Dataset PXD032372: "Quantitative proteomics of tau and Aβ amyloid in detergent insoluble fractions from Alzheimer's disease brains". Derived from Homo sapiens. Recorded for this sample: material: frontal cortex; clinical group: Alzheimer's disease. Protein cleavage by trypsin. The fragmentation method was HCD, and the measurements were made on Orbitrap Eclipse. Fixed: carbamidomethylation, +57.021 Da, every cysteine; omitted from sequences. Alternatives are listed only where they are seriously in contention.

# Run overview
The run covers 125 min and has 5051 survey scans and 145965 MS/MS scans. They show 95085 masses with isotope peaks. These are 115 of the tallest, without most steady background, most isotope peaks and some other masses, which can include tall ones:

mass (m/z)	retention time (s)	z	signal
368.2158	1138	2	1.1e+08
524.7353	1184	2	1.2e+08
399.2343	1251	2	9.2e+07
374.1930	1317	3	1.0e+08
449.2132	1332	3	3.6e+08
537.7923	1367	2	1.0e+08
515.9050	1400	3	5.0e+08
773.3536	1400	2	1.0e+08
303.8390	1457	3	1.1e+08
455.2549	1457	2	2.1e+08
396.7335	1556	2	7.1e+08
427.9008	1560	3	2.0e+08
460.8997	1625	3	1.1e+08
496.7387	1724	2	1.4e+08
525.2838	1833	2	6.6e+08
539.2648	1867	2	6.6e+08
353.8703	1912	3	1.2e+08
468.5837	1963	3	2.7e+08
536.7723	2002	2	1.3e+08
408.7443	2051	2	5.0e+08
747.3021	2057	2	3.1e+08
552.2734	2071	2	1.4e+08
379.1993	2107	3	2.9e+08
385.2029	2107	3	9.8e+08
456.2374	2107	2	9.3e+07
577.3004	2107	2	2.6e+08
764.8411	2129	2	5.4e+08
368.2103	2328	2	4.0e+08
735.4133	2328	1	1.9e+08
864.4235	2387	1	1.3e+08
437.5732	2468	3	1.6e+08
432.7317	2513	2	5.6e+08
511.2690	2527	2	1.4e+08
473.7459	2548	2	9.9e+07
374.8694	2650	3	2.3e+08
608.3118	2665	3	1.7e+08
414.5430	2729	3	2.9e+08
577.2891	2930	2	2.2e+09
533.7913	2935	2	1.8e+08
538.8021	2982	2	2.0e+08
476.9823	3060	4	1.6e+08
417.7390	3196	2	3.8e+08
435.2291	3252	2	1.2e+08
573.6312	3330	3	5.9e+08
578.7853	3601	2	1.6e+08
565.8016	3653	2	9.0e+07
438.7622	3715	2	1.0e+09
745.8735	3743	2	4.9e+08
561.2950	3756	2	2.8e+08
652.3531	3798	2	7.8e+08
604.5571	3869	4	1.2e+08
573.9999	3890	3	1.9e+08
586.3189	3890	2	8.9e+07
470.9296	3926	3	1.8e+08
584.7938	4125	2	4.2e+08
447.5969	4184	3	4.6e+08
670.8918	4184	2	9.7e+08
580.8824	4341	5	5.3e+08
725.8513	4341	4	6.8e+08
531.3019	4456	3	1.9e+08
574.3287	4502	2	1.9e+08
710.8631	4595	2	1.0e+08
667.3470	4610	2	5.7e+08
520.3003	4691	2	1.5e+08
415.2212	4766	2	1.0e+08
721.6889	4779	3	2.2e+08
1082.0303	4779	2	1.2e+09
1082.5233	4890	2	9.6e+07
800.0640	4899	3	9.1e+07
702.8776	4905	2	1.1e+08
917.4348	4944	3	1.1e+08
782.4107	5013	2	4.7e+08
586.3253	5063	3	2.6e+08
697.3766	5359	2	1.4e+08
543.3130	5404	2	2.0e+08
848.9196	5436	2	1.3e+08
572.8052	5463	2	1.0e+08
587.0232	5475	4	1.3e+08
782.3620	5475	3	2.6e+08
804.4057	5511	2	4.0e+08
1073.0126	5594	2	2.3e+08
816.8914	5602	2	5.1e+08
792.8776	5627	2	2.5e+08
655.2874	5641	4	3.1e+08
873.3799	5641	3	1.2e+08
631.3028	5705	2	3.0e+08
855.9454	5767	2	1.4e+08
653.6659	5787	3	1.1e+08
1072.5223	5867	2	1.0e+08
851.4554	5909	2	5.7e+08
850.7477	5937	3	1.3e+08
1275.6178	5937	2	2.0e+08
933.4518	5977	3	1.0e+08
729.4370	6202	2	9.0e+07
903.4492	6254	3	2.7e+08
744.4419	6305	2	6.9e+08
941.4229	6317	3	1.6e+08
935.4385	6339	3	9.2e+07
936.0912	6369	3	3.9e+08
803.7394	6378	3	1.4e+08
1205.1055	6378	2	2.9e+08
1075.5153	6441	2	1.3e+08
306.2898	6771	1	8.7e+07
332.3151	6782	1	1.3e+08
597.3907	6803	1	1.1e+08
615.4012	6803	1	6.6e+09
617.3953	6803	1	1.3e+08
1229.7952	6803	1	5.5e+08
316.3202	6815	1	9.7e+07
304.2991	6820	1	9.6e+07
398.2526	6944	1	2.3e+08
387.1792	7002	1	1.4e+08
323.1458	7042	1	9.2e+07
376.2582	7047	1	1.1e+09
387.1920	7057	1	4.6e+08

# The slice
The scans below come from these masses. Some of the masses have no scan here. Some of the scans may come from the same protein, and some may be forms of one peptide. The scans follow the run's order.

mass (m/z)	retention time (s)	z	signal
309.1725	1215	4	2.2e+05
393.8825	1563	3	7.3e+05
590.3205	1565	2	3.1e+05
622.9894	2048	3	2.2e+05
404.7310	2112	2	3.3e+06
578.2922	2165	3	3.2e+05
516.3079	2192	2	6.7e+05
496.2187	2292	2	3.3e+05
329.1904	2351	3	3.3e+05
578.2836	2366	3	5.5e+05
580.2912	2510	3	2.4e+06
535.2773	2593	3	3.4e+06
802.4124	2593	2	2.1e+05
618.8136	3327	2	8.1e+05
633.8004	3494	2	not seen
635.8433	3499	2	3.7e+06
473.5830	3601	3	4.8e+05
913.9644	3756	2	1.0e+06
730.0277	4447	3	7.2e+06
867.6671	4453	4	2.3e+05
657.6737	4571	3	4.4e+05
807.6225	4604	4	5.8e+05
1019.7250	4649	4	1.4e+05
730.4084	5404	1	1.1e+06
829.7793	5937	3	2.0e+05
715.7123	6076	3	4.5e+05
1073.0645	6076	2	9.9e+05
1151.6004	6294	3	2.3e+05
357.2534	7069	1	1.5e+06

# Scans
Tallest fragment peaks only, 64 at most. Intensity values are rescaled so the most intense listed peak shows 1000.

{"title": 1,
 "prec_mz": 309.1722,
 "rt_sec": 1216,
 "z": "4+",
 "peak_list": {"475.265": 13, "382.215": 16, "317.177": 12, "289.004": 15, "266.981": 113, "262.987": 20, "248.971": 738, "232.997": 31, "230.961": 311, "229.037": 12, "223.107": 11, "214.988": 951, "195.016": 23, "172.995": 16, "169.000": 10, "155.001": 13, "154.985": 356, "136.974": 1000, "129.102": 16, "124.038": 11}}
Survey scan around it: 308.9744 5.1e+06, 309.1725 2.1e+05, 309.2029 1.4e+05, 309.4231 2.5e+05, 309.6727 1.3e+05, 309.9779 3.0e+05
Call: NAVSVHHALASK
Match probability: 0.60
From: PH and SEC7 domain-containing protein 3 (PSD3, Q9NYI0), if the peptide is right
Peak assignments:
mz,ion
382.215,y7 2+
475.265,y9 2+
317.177,y9 3+
129.102,y1-H2O

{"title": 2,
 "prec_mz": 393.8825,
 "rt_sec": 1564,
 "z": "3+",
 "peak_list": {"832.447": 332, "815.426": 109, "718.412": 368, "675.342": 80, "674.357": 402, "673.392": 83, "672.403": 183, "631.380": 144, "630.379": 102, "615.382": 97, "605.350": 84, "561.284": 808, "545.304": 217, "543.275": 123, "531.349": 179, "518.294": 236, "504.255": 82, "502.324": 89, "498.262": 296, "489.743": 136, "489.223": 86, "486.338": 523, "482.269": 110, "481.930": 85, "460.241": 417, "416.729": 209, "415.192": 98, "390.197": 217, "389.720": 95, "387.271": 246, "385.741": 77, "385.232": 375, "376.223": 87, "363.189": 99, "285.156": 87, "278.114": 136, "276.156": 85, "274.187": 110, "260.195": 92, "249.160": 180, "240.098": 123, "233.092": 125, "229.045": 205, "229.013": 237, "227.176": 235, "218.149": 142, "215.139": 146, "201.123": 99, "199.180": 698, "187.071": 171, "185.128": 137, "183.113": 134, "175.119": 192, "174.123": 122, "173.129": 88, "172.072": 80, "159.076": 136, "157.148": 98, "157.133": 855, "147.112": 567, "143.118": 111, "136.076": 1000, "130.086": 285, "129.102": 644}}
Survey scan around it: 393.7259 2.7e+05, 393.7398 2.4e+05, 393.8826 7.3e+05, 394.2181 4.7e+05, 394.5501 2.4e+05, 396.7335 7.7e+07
Call: ALYNSIKNEK
Match probability: 0.99
From: PH and SEC7 domain-containing protein 3 (PSD3, Q9NYI0)
Peak assignments:
mz,ion
147.112,y1
276.156,y2
390.197,y3
518.294,y4
631.380,y5
718.412,y6
832.447,y7
416.729,y7 2+
498.262,y8 2+
185.128,b2
129.102,y1-H2O
130.086,y1-NH3
815.426,y7-NH3
489.743,y8-NH3 2+
157.133,a2
136.076,imm. Y

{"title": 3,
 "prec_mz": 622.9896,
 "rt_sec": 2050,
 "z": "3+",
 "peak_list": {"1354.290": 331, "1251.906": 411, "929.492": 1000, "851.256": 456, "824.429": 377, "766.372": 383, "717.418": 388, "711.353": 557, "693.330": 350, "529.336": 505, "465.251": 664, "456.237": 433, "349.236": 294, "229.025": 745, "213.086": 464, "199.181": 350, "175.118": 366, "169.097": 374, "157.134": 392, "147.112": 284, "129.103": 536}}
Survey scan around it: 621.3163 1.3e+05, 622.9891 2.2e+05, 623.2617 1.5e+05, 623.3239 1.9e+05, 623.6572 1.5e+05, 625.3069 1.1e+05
Call: KSHSSPSLNPDTSPITAK
Match probability: 0.90
From: PH and SEC7 domain-containing protein 3 (PSD3, Q9NYI0)
Peak assignments:
mz,ion
147.112,y1
529.336,y5
717.418,y7
929.492,y9
465.251,y9 2+
711.353,b7
824.429,b8
129.103,y1-H2O
456.237,y9-H2O 2+
693.330,b7-H2O
766.372,b15-NH3 2+
213.086,internal PD

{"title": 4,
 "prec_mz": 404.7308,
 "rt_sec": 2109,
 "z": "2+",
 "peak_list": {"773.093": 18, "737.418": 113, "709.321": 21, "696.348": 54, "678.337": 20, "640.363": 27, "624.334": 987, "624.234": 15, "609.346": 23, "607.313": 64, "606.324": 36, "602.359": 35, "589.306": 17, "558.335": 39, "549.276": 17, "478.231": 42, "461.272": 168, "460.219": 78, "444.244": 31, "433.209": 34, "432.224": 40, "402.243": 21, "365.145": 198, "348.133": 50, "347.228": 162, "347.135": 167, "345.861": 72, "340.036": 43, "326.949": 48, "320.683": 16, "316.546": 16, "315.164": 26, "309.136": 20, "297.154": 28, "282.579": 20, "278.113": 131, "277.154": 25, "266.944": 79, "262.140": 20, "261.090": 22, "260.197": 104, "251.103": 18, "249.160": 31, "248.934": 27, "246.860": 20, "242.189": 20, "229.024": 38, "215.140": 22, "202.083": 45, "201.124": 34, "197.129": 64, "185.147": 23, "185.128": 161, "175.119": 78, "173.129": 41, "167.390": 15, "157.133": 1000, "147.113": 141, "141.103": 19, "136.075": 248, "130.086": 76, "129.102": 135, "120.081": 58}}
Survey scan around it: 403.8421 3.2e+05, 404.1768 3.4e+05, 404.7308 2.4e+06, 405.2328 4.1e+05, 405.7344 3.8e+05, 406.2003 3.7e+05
Against scan 2, the neutral mass is about 371.18 Da lighter. Recurring here: that scan's b2 and y1. Moved by the same mass: scan 2's y5 to 260.197 (y2 here), y6 to 347.228 (y3 here), y7 to 461.272 (y4 here).
Call: ALYNSIK
Match probability: 0.99
From: PH and SEC7 domain-containing protein 3 (PSD3, Q9NYI0)
Peak assignments:
mz,ion
147.113,y1
260.197,y2
347.228,y3
461.272,y4
624.334,y5
737.418,y6
185.128,b2
129.102,y1-H2O
130.086,y1-NH3
444.244,y4-NH3
606.324,y5-H2O
607.313,y5-NH3
157.133,a2
173.129,internal SI-CO
201.124,internal SI
202.083,internal NS
249.160,internal LY-CO
277.154,internal LY
278.113,internal YN
297.154,internal NSI-H2O
315.164,internal NSI
347.135,internal YNS-H2O
365.145,internal YNS
478.231,internal LYNS
136.075,imm. Y

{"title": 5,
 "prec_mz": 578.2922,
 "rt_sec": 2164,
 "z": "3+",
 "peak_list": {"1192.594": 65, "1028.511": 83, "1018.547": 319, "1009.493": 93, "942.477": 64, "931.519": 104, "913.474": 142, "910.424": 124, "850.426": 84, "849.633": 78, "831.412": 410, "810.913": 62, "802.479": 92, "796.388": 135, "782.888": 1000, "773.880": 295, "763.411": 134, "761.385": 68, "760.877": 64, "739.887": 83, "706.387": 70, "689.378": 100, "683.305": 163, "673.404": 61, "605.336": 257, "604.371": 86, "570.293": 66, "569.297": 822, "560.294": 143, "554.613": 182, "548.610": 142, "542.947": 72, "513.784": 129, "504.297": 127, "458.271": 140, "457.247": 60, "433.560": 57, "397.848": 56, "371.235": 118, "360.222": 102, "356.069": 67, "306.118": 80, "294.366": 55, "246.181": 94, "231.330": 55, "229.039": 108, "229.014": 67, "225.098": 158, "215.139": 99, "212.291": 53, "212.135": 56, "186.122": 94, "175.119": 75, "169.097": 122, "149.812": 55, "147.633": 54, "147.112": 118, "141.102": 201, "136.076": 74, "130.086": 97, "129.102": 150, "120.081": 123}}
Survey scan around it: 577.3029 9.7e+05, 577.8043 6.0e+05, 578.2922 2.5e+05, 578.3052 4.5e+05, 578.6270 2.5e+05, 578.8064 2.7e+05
Call: APSERPGTSSGTFSPVR
Match probability: 0.99
From: PH and SEC7 domain-containing protein 3 (PSD3, Q9NYI0)
Peak assignments:
mz,ion
175.119,y1
371.235,y3
186.122,y3 2+
458.271,y4
605.336,y5
706.387,y6
763.411,y7
850.426,y8
1192.594,y12
782.888,y15 2+
831.412,y16 2+
554.613,y16 3+
169.097,b2
796.388,b8
773.880,y15-H2O 2+
141.102,a2
120.081,imm. F

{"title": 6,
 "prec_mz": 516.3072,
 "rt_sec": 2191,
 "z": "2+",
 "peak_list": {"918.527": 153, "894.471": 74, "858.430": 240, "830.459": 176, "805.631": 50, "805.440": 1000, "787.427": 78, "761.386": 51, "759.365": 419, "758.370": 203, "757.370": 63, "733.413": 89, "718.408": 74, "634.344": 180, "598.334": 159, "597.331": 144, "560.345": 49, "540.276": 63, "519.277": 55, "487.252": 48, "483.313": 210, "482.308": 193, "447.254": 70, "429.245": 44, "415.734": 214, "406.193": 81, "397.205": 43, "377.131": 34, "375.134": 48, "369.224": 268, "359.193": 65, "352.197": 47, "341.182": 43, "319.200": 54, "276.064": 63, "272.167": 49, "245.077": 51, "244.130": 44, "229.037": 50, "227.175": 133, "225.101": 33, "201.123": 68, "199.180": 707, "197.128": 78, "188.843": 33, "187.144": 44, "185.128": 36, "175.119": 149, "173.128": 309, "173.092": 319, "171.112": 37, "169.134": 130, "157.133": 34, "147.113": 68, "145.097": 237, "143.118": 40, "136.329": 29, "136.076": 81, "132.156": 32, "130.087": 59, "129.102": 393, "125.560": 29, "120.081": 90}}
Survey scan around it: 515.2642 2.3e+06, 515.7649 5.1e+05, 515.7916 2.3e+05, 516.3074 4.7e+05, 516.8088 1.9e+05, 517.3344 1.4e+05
Call: IISGTLQATK
Match probability: 0.99
From: PH and SEC7 domain-containing protein 3 (PSD3, Q9NYI0)
Peak assignments:
mz,ion
147.113,y1
319.200,y3
447.254,y4
560.345,y5
718.408,y7
805.440,y8
918.527,y9
227.175,b2
129.102,y1-H2O
130.087,y1-NH3
429.245,y4-H2O
787.427,y8-H2O
199.180,a2
359.193,internal ISGT

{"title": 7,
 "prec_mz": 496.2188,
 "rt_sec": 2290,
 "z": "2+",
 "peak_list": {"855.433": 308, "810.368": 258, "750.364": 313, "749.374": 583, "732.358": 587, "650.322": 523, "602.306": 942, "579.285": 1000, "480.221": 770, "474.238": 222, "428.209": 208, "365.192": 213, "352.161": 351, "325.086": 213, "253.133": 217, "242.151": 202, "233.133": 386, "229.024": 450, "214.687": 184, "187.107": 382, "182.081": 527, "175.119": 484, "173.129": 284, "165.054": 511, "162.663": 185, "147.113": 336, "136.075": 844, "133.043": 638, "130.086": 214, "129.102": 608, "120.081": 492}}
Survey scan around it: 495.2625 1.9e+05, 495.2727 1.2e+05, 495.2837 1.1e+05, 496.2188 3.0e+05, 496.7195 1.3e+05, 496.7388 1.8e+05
Call: DVHQVACY
Match probability: 0.98
From: Kelch-like protein 22 (KLHL22, Q53GT1)
Peak assignments:
mz,ion
182.081,y1
352.161,b3
480.221,b4
579.285,b5
650.322,b6
810.368,b7
187.107,a2
365.192,internal VHQ
133.043,imm. C(cam)
136.075,imm. Y

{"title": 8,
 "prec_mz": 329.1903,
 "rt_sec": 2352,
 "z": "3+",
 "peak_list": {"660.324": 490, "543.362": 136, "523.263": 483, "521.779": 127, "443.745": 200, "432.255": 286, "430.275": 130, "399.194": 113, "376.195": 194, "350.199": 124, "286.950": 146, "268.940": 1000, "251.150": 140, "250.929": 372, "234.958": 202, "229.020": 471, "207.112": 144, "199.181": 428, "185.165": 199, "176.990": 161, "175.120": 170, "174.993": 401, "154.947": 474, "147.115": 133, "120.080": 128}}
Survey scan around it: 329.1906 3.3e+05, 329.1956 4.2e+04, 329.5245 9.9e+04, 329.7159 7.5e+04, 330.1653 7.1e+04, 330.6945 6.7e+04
Call: VLIHFSNR
Match probability: 0.99
From: PH and SEC7 domain-containing protein 3 (PSD3, Q9NYI0)
Peak assignments:
mz,ion
175.120,y1
376.195,y3
523.263,y4
660.324,y5
185.165,a2
120.080,imm. F

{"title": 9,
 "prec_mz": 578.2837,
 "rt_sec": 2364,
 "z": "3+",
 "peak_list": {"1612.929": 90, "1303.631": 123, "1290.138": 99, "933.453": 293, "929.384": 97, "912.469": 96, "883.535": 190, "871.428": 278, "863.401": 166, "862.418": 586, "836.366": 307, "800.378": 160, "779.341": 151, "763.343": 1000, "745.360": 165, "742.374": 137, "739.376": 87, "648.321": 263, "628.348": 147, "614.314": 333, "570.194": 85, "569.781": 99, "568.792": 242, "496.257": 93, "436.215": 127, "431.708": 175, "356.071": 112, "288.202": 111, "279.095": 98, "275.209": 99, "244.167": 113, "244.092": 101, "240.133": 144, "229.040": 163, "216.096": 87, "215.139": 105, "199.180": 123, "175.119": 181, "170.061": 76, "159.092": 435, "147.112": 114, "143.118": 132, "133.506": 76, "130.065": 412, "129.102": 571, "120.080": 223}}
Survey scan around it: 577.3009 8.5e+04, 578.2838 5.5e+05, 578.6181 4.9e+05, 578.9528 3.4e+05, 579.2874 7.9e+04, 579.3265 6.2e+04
Call: NEKLEWAVDDEEKK
Match probability: 0.99
From: PH and SEC7 domain-containing protein 3 (PSD3, Q9NYI0)
Peak assignments:
mz,ion
147.112,y1
275.209,y2
648.321,y5
763.343,y6
862.418,y7
431.708,y7 2+
933.453,y8
244.092,b2
614.314,b5
800.378,b6
871.428,b7
436.215,b7 2+
129.102,y1-H2O
216.096,a2
159.092,imm. W

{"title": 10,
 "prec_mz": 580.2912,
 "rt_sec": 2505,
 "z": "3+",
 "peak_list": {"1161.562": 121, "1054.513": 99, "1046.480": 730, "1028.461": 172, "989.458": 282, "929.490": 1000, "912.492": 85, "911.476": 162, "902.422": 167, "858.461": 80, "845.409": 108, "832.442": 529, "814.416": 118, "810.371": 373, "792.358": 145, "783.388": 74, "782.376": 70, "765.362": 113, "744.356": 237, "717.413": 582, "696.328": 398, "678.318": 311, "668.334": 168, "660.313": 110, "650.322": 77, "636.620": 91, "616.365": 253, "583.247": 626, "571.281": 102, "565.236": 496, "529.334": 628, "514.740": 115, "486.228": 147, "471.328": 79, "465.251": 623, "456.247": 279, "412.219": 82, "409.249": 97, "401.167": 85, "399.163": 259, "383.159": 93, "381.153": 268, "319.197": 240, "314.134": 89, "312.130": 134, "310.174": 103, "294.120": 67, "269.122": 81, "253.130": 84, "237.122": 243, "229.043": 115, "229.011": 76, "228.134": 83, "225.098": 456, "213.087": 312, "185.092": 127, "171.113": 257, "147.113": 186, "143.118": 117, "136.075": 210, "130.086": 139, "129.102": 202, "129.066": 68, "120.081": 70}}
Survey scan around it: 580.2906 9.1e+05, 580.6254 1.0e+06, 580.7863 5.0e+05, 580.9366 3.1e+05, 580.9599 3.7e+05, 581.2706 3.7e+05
Compared with scan 3, this peptide measures about 128.10 Da lighter. Recurring here: that scan's y1, y5, y7, y9 and y9 2+. Shifted by that mass: scan 3's b7 to 583.247 (b6 here), b8 to 696.328 (b7 here).
Call: SHSSPSLNPDTSPITAK
Match probability: 0.99
From: PH and SEC7 domain-containing protein 3 (PSD3, Q9NYI0)
Peak assignments:
mz,ion
147.113,y1
319.197,y3
529.334,y5
616.365,y6
717.413,y7
832.442,y8
929.490,y9
465.251,y9 2+
225.098,b2
312.130,b3
399.163,b4
583.247,b6
696.328,b7
810.371,b8
129.102,y1-H2O
130.086,y1-NH3
911.476,y9-H2O
456.247,y9-H2O 2+
294.120,b3-H2O
381.153,b4-H2O
565.236,b6-H2O
678.318,b7-H2O
792.358,b8-H2O
668.334,a7
782.376,a8
185.092,internal SP
213.087,internal PD
228.134,internal LN
314.134,internal PDT
401.167,internal PDTS
412.219,internal PSLN

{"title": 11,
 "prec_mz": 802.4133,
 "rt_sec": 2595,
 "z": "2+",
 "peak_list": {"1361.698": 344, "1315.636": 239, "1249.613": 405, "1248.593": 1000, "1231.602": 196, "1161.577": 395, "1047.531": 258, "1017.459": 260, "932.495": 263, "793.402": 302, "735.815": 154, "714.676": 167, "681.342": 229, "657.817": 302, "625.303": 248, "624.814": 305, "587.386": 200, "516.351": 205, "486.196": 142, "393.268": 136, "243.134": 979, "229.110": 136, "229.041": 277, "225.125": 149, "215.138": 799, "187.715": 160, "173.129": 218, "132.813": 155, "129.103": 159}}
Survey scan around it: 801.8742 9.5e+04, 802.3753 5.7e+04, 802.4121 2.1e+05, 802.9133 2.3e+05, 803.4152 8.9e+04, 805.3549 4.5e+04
Call: ELLSNDESEAAGLKK
Match probability: 0.99
From: PH and SEC7 domain-containing protein 3 (PSD3, Q9NYI0)
Peak assignments:
mz,ion
516.351,y5
587.386,y6
932.495,y9
1047.531,y10
1161.577,y11
1248.593,y12
624.814,y12 2+
1361.698,y13
681.342,y13 2+
243.134,b2
129.103,y1-H2O
1231.602,y12-NH3
225.125,b2-H2O
215.138,a2
793.402,p-H2O 2+

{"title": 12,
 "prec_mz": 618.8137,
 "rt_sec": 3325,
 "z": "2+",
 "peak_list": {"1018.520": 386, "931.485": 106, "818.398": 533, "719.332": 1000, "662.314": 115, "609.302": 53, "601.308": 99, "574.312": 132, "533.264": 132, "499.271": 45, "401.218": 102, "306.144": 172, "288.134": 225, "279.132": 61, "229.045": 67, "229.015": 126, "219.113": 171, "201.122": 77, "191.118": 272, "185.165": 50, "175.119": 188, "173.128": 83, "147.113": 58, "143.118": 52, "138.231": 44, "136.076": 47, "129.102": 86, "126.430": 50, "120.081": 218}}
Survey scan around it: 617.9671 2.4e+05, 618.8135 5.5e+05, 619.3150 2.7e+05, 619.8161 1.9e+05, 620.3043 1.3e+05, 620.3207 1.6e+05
Call: AFSLVGETQER
Match probability: 0.99
From: PH and SEC7 domain-containing protein 3 (PSD3, Q9NYI0)
Peak assignments:
mz,ion
175.119,y1
533.264,y4
662.314,y5
719.332,y6
818.398,y7
931.485,y8
1018.520,y9
219.113,b2
306.144,b3
288.134,b3-H2O
401.218,b4-H2O
191.118,a2
173.128,internal SL-CO
201.122,internal SL
120.081,imm. F

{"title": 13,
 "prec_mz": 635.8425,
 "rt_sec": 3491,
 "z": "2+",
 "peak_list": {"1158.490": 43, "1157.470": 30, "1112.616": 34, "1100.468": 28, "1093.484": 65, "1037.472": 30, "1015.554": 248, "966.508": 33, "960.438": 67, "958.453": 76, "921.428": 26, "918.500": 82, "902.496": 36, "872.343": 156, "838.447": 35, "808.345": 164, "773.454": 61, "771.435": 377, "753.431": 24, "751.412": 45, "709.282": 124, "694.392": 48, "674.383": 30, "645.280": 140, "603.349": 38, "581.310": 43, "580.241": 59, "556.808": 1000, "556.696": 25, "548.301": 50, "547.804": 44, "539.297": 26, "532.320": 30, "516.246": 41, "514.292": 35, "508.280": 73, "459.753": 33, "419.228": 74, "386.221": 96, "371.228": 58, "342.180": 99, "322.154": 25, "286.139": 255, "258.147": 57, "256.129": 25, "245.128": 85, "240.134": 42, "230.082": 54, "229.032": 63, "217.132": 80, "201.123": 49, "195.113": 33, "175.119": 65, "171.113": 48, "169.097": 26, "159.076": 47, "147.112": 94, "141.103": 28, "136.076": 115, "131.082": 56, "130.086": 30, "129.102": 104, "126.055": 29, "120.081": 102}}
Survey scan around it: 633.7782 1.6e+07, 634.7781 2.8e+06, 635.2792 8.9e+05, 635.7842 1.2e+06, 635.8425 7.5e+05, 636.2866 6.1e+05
Call: SAPPFPAAIGSQK
Match probability: 0.99
From: PH and SEC7 domain-containing protein 3 (PSD3, Q9NYI0)
Peak assignments:
mz,ion
147.112,y1
419.228,y4
603.349,y6
674.383,y7
771.435,y8
386.221,y8 2+
918.500,y9
459.753,y9 2+
1015.554,y10
508.280,y10 2+
1112.616,y11
556.808,y11 2+
159.076,b2
256.129,b3
129.102,y1-H2O
130.086,y1-NH3
258.147,y2-NH3
514.292,y5-H2O
753.431,y8-H2O
547.804,y11-H2O 2+
131.082,a2
141.103,internal AP-CO
169.097,internal AP
171.113,internal IG
195.113,internal PP
217.132,internal PF-CO
240.134,internal PAA
245.128,internal PF
342.180,internal PPF
581.310,internal PPFPAA
120.081,imm. F
548.301,y11-H2O 2+ iso1

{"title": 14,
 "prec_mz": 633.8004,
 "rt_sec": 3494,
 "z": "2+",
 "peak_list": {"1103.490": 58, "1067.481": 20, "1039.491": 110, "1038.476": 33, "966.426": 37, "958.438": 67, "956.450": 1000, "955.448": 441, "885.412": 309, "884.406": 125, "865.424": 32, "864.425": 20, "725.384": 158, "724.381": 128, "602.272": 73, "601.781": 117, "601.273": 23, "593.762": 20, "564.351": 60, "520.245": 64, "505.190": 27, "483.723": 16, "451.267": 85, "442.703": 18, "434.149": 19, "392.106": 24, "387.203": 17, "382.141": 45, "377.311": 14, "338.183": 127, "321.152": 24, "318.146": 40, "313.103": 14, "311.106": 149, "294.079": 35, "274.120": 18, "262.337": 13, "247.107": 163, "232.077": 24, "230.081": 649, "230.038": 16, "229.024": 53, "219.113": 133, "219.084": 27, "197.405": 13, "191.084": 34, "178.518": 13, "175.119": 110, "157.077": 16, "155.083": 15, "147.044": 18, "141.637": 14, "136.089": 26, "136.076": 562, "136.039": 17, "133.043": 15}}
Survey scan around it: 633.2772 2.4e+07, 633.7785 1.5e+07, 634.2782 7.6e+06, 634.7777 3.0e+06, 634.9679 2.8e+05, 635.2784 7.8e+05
Call: no reliable match
Seems to contain ions of: YM[+15.9949]ACCLLYR/2 at m/z 633.28, with y1 175.119, b2 311.106, y2 338.183, b3 382.141, y3 451.267, y4 564.351, y5 724.381, y6 884.406, y7 955.448

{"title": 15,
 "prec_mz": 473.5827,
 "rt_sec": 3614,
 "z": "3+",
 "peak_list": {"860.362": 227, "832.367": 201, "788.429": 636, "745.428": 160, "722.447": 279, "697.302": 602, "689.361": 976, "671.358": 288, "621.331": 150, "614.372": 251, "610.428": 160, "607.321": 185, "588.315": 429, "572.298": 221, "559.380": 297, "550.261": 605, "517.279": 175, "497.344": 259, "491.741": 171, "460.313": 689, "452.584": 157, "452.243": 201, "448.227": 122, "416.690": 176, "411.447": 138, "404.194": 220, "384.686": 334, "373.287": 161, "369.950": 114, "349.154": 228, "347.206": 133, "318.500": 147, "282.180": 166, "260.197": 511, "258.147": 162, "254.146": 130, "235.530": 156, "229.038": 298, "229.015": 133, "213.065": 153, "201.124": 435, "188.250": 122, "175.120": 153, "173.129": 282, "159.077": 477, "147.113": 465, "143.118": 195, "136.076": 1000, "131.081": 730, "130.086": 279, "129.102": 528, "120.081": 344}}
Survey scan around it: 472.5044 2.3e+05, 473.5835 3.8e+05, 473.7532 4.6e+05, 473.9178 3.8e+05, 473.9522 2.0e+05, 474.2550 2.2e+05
Call: TRYEM[+15.9949]YVSILK
Match probability: 0.99
From: PH and SEC7 domain-containing protein 3 (PSD3, Q9NYI0)
Peak assignments:
mz,ion
147.113,y1
260.197,y2
373.287,y3
460.313,y4
559.380,y5
722.447,y6
550.261,b4
697.302,b5
349.154,b5 2+
860.362,b6
129.102,y1-H2O
130.086,y1-NH3
572.298,y9-H2O 2+
404.194,b3-NH3
832.367,a6
136.076,imm. Y

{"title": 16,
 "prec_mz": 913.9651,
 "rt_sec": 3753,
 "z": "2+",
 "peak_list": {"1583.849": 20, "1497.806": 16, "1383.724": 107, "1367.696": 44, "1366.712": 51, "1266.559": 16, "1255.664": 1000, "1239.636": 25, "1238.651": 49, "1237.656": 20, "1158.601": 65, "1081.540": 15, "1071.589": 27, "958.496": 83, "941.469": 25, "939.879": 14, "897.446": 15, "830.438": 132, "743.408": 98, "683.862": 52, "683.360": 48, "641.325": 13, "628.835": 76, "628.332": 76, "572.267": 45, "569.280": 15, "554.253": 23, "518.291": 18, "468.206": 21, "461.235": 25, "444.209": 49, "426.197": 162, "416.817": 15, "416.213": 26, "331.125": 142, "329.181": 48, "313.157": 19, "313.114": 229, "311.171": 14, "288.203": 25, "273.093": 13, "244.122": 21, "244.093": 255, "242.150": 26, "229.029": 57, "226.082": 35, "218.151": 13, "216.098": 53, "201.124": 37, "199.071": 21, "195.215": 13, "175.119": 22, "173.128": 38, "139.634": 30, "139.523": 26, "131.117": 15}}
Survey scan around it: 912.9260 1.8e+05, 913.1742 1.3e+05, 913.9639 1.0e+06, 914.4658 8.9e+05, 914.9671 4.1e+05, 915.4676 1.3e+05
Call: NESLQPSLQSPQTELR
Match probability: 0.99
From: Kelch-like protein 22 (KLHL22, Q53GT1)
Peak assignments:
mz,ion
175.119,y1
288.203,y2
518.291,y4
743.408,y6
830.438,y7
958.496,y8
1071.589,y9
1158.601,y10
1255.664,y11
628.332,y11 2+
1383.724,y12
1583.849,y14
244.093,b2
331.125,b3
444.209,b4
572.267,b5
941.469,y8-NH3
1237.656,y11-H2O
683.360,y12-H2O 2+
226.082,b2-H2O
313.114,b3-H2O
426.197,b4-H2O
554.253,b5-H2O
216.098,a2
416.213,a4
173.128,internal SL-CO
201.124,internal SL
242.150,internal LQ
311.171,internal SLQ-H2O
329.181,internal SLQ
628.835,y11 2+ iso1
683.862,y12-H2O 2+ iso1

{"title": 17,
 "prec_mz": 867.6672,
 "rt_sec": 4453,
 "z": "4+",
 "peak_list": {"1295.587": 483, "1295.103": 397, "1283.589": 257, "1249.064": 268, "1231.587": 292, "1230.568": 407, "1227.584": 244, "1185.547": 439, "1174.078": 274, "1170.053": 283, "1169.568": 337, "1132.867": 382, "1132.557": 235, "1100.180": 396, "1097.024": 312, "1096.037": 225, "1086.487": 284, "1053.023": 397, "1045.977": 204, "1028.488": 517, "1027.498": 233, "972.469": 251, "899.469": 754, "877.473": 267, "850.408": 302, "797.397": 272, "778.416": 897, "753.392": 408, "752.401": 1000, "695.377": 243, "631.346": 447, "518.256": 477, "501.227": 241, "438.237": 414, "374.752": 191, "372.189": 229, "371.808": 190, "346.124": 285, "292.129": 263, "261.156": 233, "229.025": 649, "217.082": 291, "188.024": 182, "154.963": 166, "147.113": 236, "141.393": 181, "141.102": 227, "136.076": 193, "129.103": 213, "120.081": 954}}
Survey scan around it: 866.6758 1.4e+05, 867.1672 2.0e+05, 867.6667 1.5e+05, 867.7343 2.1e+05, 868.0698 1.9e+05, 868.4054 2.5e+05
Call: APSERPGTSSGTFSPVRLDESGEDEVFLQENK at M+2
Match probability: 0.90
From: PH and SEC7 domain-containing protein 3 (PSD3, Q9NYI0)
Peak assignments:
mz,ion
147.113,y1
261.156,y2
518.256,y4
631.346,y5
778.416,y6
877.473,y7
1096.037,y19 2+
1169.568,y20 2+
1027.498,b11
1230.568,b24 2+
1295.103,b25 2+
129.103,y1-H2O
372.189,y3-H2O
501.227,y4-NH3
1283.589,y23-NH3 2+
141.102,a2
120.081,imm. F

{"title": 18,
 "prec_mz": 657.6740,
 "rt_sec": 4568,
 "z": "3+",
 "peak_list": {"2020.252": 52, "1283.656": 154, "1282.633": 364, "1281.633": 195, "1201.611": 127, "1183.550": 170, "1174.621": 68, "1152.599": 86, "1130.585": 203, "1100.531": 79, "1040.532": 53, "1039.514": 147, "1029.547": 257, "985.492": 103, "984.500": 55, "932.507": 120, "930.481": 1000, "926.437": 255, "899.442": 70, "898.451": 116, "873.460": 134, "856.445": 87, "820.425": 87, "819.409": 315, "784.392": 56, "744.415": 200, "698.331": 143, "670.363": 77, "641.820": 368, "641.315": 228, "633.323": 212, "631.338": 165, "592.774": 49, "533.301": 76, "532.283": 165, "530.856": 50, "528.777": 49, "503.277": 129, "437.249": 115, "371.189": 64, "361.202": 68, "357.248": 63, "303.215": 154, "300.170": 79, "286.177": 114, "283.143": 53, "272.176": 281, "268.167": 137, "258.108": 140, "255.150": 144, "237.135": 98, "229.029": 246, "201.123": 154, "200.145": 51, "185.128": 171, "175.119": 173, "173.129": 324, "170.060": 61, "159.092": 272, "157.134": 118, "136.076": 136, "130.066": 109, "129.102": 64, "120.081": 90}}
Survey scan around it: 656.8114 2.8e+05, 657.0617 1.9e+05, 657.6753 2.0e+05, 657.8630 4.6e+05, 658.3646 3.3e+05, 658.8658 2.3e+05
Call: HVEFQGVEILWTGGDKR
Match probability: 0.99
From: PH and SEC7 domain-containing protein 3 (PSD3, Q9NYI0)
Peak assignments:
mz,ion
175.119,y1
303.215,y2
532.283,y5
633.323,y6
819.409,y7
932.507,y8
1174.621,y10
237.135,b2
641.315,b5
698.331,b6
926.437,b8
1039.514,b9
1152.599,b10
120.081,imm. F
159.092,imm. W

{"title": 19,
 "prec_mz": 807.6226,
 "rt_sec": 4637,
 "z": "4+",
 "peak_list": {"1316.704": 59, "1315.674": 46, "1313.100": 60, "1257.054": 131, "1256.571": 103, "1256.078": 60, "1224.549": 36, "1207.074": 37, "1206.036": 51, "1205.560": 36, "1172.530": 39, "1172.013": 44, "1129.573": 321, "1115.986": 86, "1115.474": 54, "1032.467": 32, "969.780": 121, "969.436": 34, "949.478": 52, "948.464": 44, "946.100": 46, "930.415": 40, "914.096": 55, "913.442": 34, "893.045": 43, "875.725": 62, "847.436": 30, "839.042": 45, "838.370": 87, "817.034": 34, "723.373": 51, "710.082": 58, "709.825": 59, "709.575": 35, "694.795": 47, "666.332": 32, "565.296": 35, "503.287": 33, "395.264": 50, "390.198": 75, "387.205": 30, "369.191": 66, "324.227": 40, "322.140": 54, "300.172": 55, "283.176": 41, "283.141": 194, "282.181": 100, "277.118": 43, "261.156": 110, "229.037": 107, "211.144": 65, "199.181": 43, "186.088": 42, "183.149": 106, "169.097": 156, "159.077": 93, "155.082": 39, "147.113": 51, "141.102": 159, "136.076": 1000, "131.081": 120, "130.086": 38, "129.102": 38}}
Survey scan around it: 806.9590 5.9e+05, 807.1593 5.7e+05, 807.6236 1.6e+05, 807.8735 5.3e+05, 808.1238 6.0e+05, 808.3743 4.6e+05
Call: no reliable match

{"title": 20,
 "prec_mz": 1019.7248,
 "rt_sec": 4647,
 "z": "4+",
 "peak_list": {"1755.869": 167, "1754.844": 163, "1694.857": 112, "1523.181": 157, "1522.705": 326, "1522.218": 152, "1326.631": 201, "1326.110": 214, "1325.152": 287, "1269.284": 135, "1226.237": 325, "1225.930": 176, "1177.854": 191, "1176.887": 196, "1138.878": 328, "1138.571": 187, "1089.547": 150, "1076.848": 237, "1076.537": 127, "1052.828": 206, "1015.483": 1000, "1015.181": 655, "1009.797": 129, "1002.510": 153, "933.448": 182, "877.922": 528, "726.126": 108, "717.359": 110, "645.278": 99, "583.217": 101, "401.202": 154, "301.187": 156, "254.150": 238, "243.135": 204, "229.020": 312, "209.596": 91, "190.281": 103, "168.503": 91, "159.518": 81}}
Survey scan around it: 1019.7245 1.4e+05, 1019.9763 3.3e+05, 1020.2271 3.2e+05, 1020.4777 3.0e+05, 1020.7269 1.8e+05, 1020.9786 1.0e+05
Call: ASLEFDGEALPCHPQEQQGVQPLTGCHSGLDSVTEGPK
Match probability: 0.60
From: PH and SEC7 domain-containing protein 3 (PSD3, Q9NYI0), if the peptide is right
Peak assignments:
mz,ion
301.187,y3
1002.510,y10
1089.547,y11
1754.844,y17
877.922,y17 2+
1325.152,y25 2+
1522.218,y28 2+
1052.828,y29 3+
1176.887,y33 3+
401.202,b4
933.448,y18-NH3 2+
254.150,b3-H2O
645.278,b6-H2O
1015.483,p-NH3 4+
243.135,internal LE

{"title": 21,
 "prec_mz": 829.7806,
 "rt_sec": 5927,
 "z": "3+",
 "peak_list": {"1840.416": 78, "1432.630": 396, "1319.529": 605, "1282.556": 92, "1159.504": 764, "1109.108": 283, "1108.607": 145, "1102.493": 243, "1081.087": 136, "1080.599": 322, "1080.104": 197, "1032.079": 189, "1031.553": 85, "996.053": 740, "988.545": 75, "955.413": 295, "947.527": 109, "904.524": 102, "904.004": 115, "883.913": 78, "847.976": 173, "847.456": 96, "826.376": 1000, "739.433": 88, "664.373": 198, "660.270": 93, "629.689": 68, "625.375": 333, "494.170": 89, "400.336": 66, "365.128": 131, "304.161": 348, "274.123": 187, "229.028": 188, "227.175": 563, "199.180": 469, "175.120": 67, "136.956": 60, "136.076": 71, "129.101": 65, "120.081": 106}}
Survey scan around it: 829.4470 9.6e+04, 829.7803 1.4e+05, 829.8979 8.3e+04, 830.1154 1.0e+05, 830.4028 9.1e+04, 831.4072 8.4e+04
Call: N[+0.9840]GVGPAPSLSELDLRPPSPINLSR
Match probability: 0.70
Alternatives: NGVGPAPSLSELDLRPPSPINLSR at M+1 [0.20]
From: Proline-rich transmembrane protein 3 (PRRT3, Q5FWE3)
Peak assignments (first sequence):
mz,ion
175.120,y1
625.375,y11 2+
739.433,y13 2+
847.456,y15 2+
904.004,y16 2+
947.527,y17 2+
996.053,y18 2+
1031.553,y19 2+
1080.104,y20 2+
1108.607,y21 2+
1080.599,y20 2+ iso1
1109.108,y21 2+ iso1

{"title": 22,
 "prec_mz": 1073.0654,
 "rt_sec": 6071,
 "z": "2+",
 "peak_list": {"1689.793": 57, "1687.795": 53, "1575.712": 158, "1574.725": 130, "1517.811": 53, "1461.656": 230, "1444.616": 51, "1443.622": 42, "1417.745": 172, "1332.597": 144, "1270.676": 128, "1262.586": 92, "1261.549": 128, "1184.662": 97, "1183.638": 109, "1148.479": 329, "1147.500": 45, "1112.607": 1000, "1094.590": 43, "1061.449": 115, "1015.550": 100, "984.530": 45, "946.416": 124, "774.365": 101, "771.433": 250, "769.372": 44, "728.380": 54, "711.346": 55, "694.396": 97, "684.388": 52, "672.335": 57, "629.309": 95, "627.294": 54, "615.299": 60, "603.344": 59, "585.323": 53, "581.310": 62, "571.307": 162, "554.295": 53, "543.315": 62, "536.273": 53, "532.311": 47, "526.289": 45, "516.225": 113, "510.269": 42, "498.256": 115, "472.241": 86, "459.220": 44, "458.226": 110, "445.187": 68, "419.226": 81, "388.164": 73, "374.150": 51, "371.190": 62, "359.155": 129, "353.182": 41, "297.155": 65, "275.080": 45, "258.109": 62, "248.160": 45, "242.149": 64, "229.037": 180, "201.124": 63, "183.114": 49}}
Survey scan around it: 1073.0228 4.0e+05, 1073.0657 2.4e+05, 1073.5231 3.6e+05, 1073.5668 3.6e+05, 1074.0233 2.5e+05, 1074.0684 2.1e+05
Relative to scan 13, the neutral mass is about 874.45 Da heavier. Recurring here: scan 13's y4, y6, y8, y10 and y11.
Call: INCVAAVFSAPPFPAAIGSQK
Match probability: 0.99
From: PH and SEC7 domain-containing protein 3 (PSD3, Q9NYI0)
Peak assignments:
mz,ion
419.226,y4
532.311,y5
603.344,y6
771.433,y8
1015.550,y10
1112.607,y11
1183.638,y12
1270.676,y13
1417.745,y14
388.164,b3
629.309,b6
728.380,b7
1094.590,y11-H2O
711.346,b7-NH3
242.149,internal VAA
353.182,internal SAPP
374.150,internal NCV
445.187,internal NCVA
510.269,internal PPFPA
581.310,internal PPFPAA

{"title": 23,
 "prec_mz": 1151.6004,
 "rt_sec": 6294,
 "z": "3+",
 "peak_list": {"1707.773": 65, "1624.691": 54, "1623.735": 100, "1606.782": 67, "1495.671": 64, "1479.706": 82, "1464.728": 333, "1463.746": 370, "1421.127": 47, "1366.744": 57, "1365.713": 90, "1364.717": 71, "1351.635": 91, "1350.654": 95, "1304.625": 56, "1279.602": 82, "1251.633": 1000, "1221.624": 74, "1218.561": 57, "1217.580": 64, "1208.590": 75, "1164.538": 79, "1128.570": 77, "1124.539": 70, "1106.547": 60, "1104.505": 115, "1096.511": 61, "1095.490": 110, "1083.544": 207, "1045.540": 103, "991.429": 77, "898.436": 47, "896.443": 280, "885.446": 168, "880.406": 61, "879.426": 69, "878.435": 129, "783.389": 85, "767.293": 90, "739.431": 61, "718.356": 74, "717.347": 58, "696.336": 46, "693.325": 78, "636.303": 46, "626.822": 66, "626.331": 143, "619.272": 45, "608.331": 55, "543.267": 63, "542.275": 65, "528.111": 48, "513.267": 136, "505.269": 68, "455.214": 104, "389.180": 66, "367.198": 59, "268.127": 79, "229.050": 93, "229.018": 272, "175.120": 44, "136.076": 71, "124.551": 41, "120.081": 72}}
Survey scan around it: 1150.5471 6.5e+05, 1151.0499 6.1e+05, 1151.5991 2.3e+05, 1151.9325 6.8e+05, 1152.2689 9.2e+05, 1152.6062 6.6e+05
Call: HGLSSVDSLPLDELPSTVQLLPAPTPAPDSTAAR
Match probability: 0.90
From: Proline-rich transmembrane protein 3 (PRRT3, Q5FWE3)
Peak assignments:
mz,ion
175.120,y1
505.269,y5
717.347,y7
885.446,y9
1083.544,y11
542.275,y11 2+
1251.633,y13
626.331,y13 2+
1364.717,y14
696.336,b7
896.443,b9
1221.624,b12
1350.654,b13
1463.746,b14
878.435,b9-H2O
367.198,internal PAPT
455.214,internal PLDE
513.267,internal PSTVQ
1365.713,y14 iso1

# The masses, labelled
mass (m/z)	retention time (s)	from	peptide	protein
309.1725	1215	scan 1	NAVSVHHALASK (uncertain)	PSD3, if the peptide is right
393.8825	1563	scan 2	ALYNSIKNEK	PSD3
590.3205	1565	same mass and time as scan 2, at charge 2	ALYNSIKNEK	PSD3
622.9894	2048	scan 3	KSHSSPSLNPDTSPITAK	PSD3
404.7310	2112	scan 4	ALYNSIK	PSD3
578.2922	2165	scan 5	APSERPGTSSGTFSPVR	PSD3
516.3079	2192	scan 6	IISGTLQATK	PSD3
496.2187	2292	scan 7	DVHQVACY	KLHL22
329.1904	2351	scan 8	VLIHFSNR	PSD3
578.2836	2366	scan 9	NEKLEWAVDDEEKK	PSD3
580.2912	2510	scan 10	SHSSPSLNPDTSPITAK	PSD3
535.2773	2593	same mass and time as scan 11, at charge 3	ELLSNDESEAAGLKK	PSD3
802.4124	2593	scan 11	ELLSNDESEAAGLKK	PSD3
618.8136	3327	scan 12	AFSLVGETQER	PSD3
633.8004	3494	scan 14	unknown	-
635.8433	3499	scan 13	SAPPFPAAIGSQK	PSD3
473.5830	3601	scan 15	TRYEM[+15.9949]YVSILK	PSD3
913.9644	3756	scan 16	NESLQPSLQSPQTELR	KLHL22
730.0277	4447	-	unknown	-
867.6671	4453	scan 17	APSERPGTSSGTFSPVRLDESGEDEVFLQENK at M+2	PSD3
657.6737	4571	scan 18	HVEFQGVEILWTGGDKR	PSD3
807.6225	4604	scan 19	unknown	-
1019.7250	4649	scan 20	ASLEFDGEALPCHPQEQQGVQPLTGCHSGLDSVTEGPK (uncertain)	PSD3, if the peptide is right
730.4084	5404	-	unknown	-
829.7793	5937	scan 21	N[+0.9840]GVGPAPSLSELDLRPPSPINLSR (uncertain)	PRRT3
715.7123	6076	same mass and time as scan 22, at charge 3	INCVAAVFSAPPFPAAIGSQK	PSD3
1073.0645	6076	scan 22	INCVAAVFSAPPFPAAIGSQK	PSD3
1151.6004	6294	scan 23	HGLSSVDSLPLDELPSTVQLLPAPTPAPDSTAAR	PRRT3
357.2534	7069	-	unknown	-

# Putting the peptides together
- Scans 2, 3, 4, 5, 6, 8, 9, 10, 11, 12, 13, 15, 17, 18 and 22: 15 peptides of PH and SEC7 domain-containing protein 3 (PSD3, Q9NYI0). These scans cover residues 145-154, 298-314, 367-398, 642-652, 655-662, 726-746, 893-913, 979-989 and 994-1025 of its 1048 residues. Scans 1 and 20 may belong here too.
- Scans 7 and 16: 2 peptides of Kelch-like protein 22 (KLHL22, Q53GT1). These scans cover residues 279-294 and 510-517 of its 634 residues.
- Scans 21 and 23: 2 peptides of Proline-rich transmembrane protein 3 (PRRT3, Q5FWE3). These scans cover residues 791-814 and 921-954 of its 981 residues.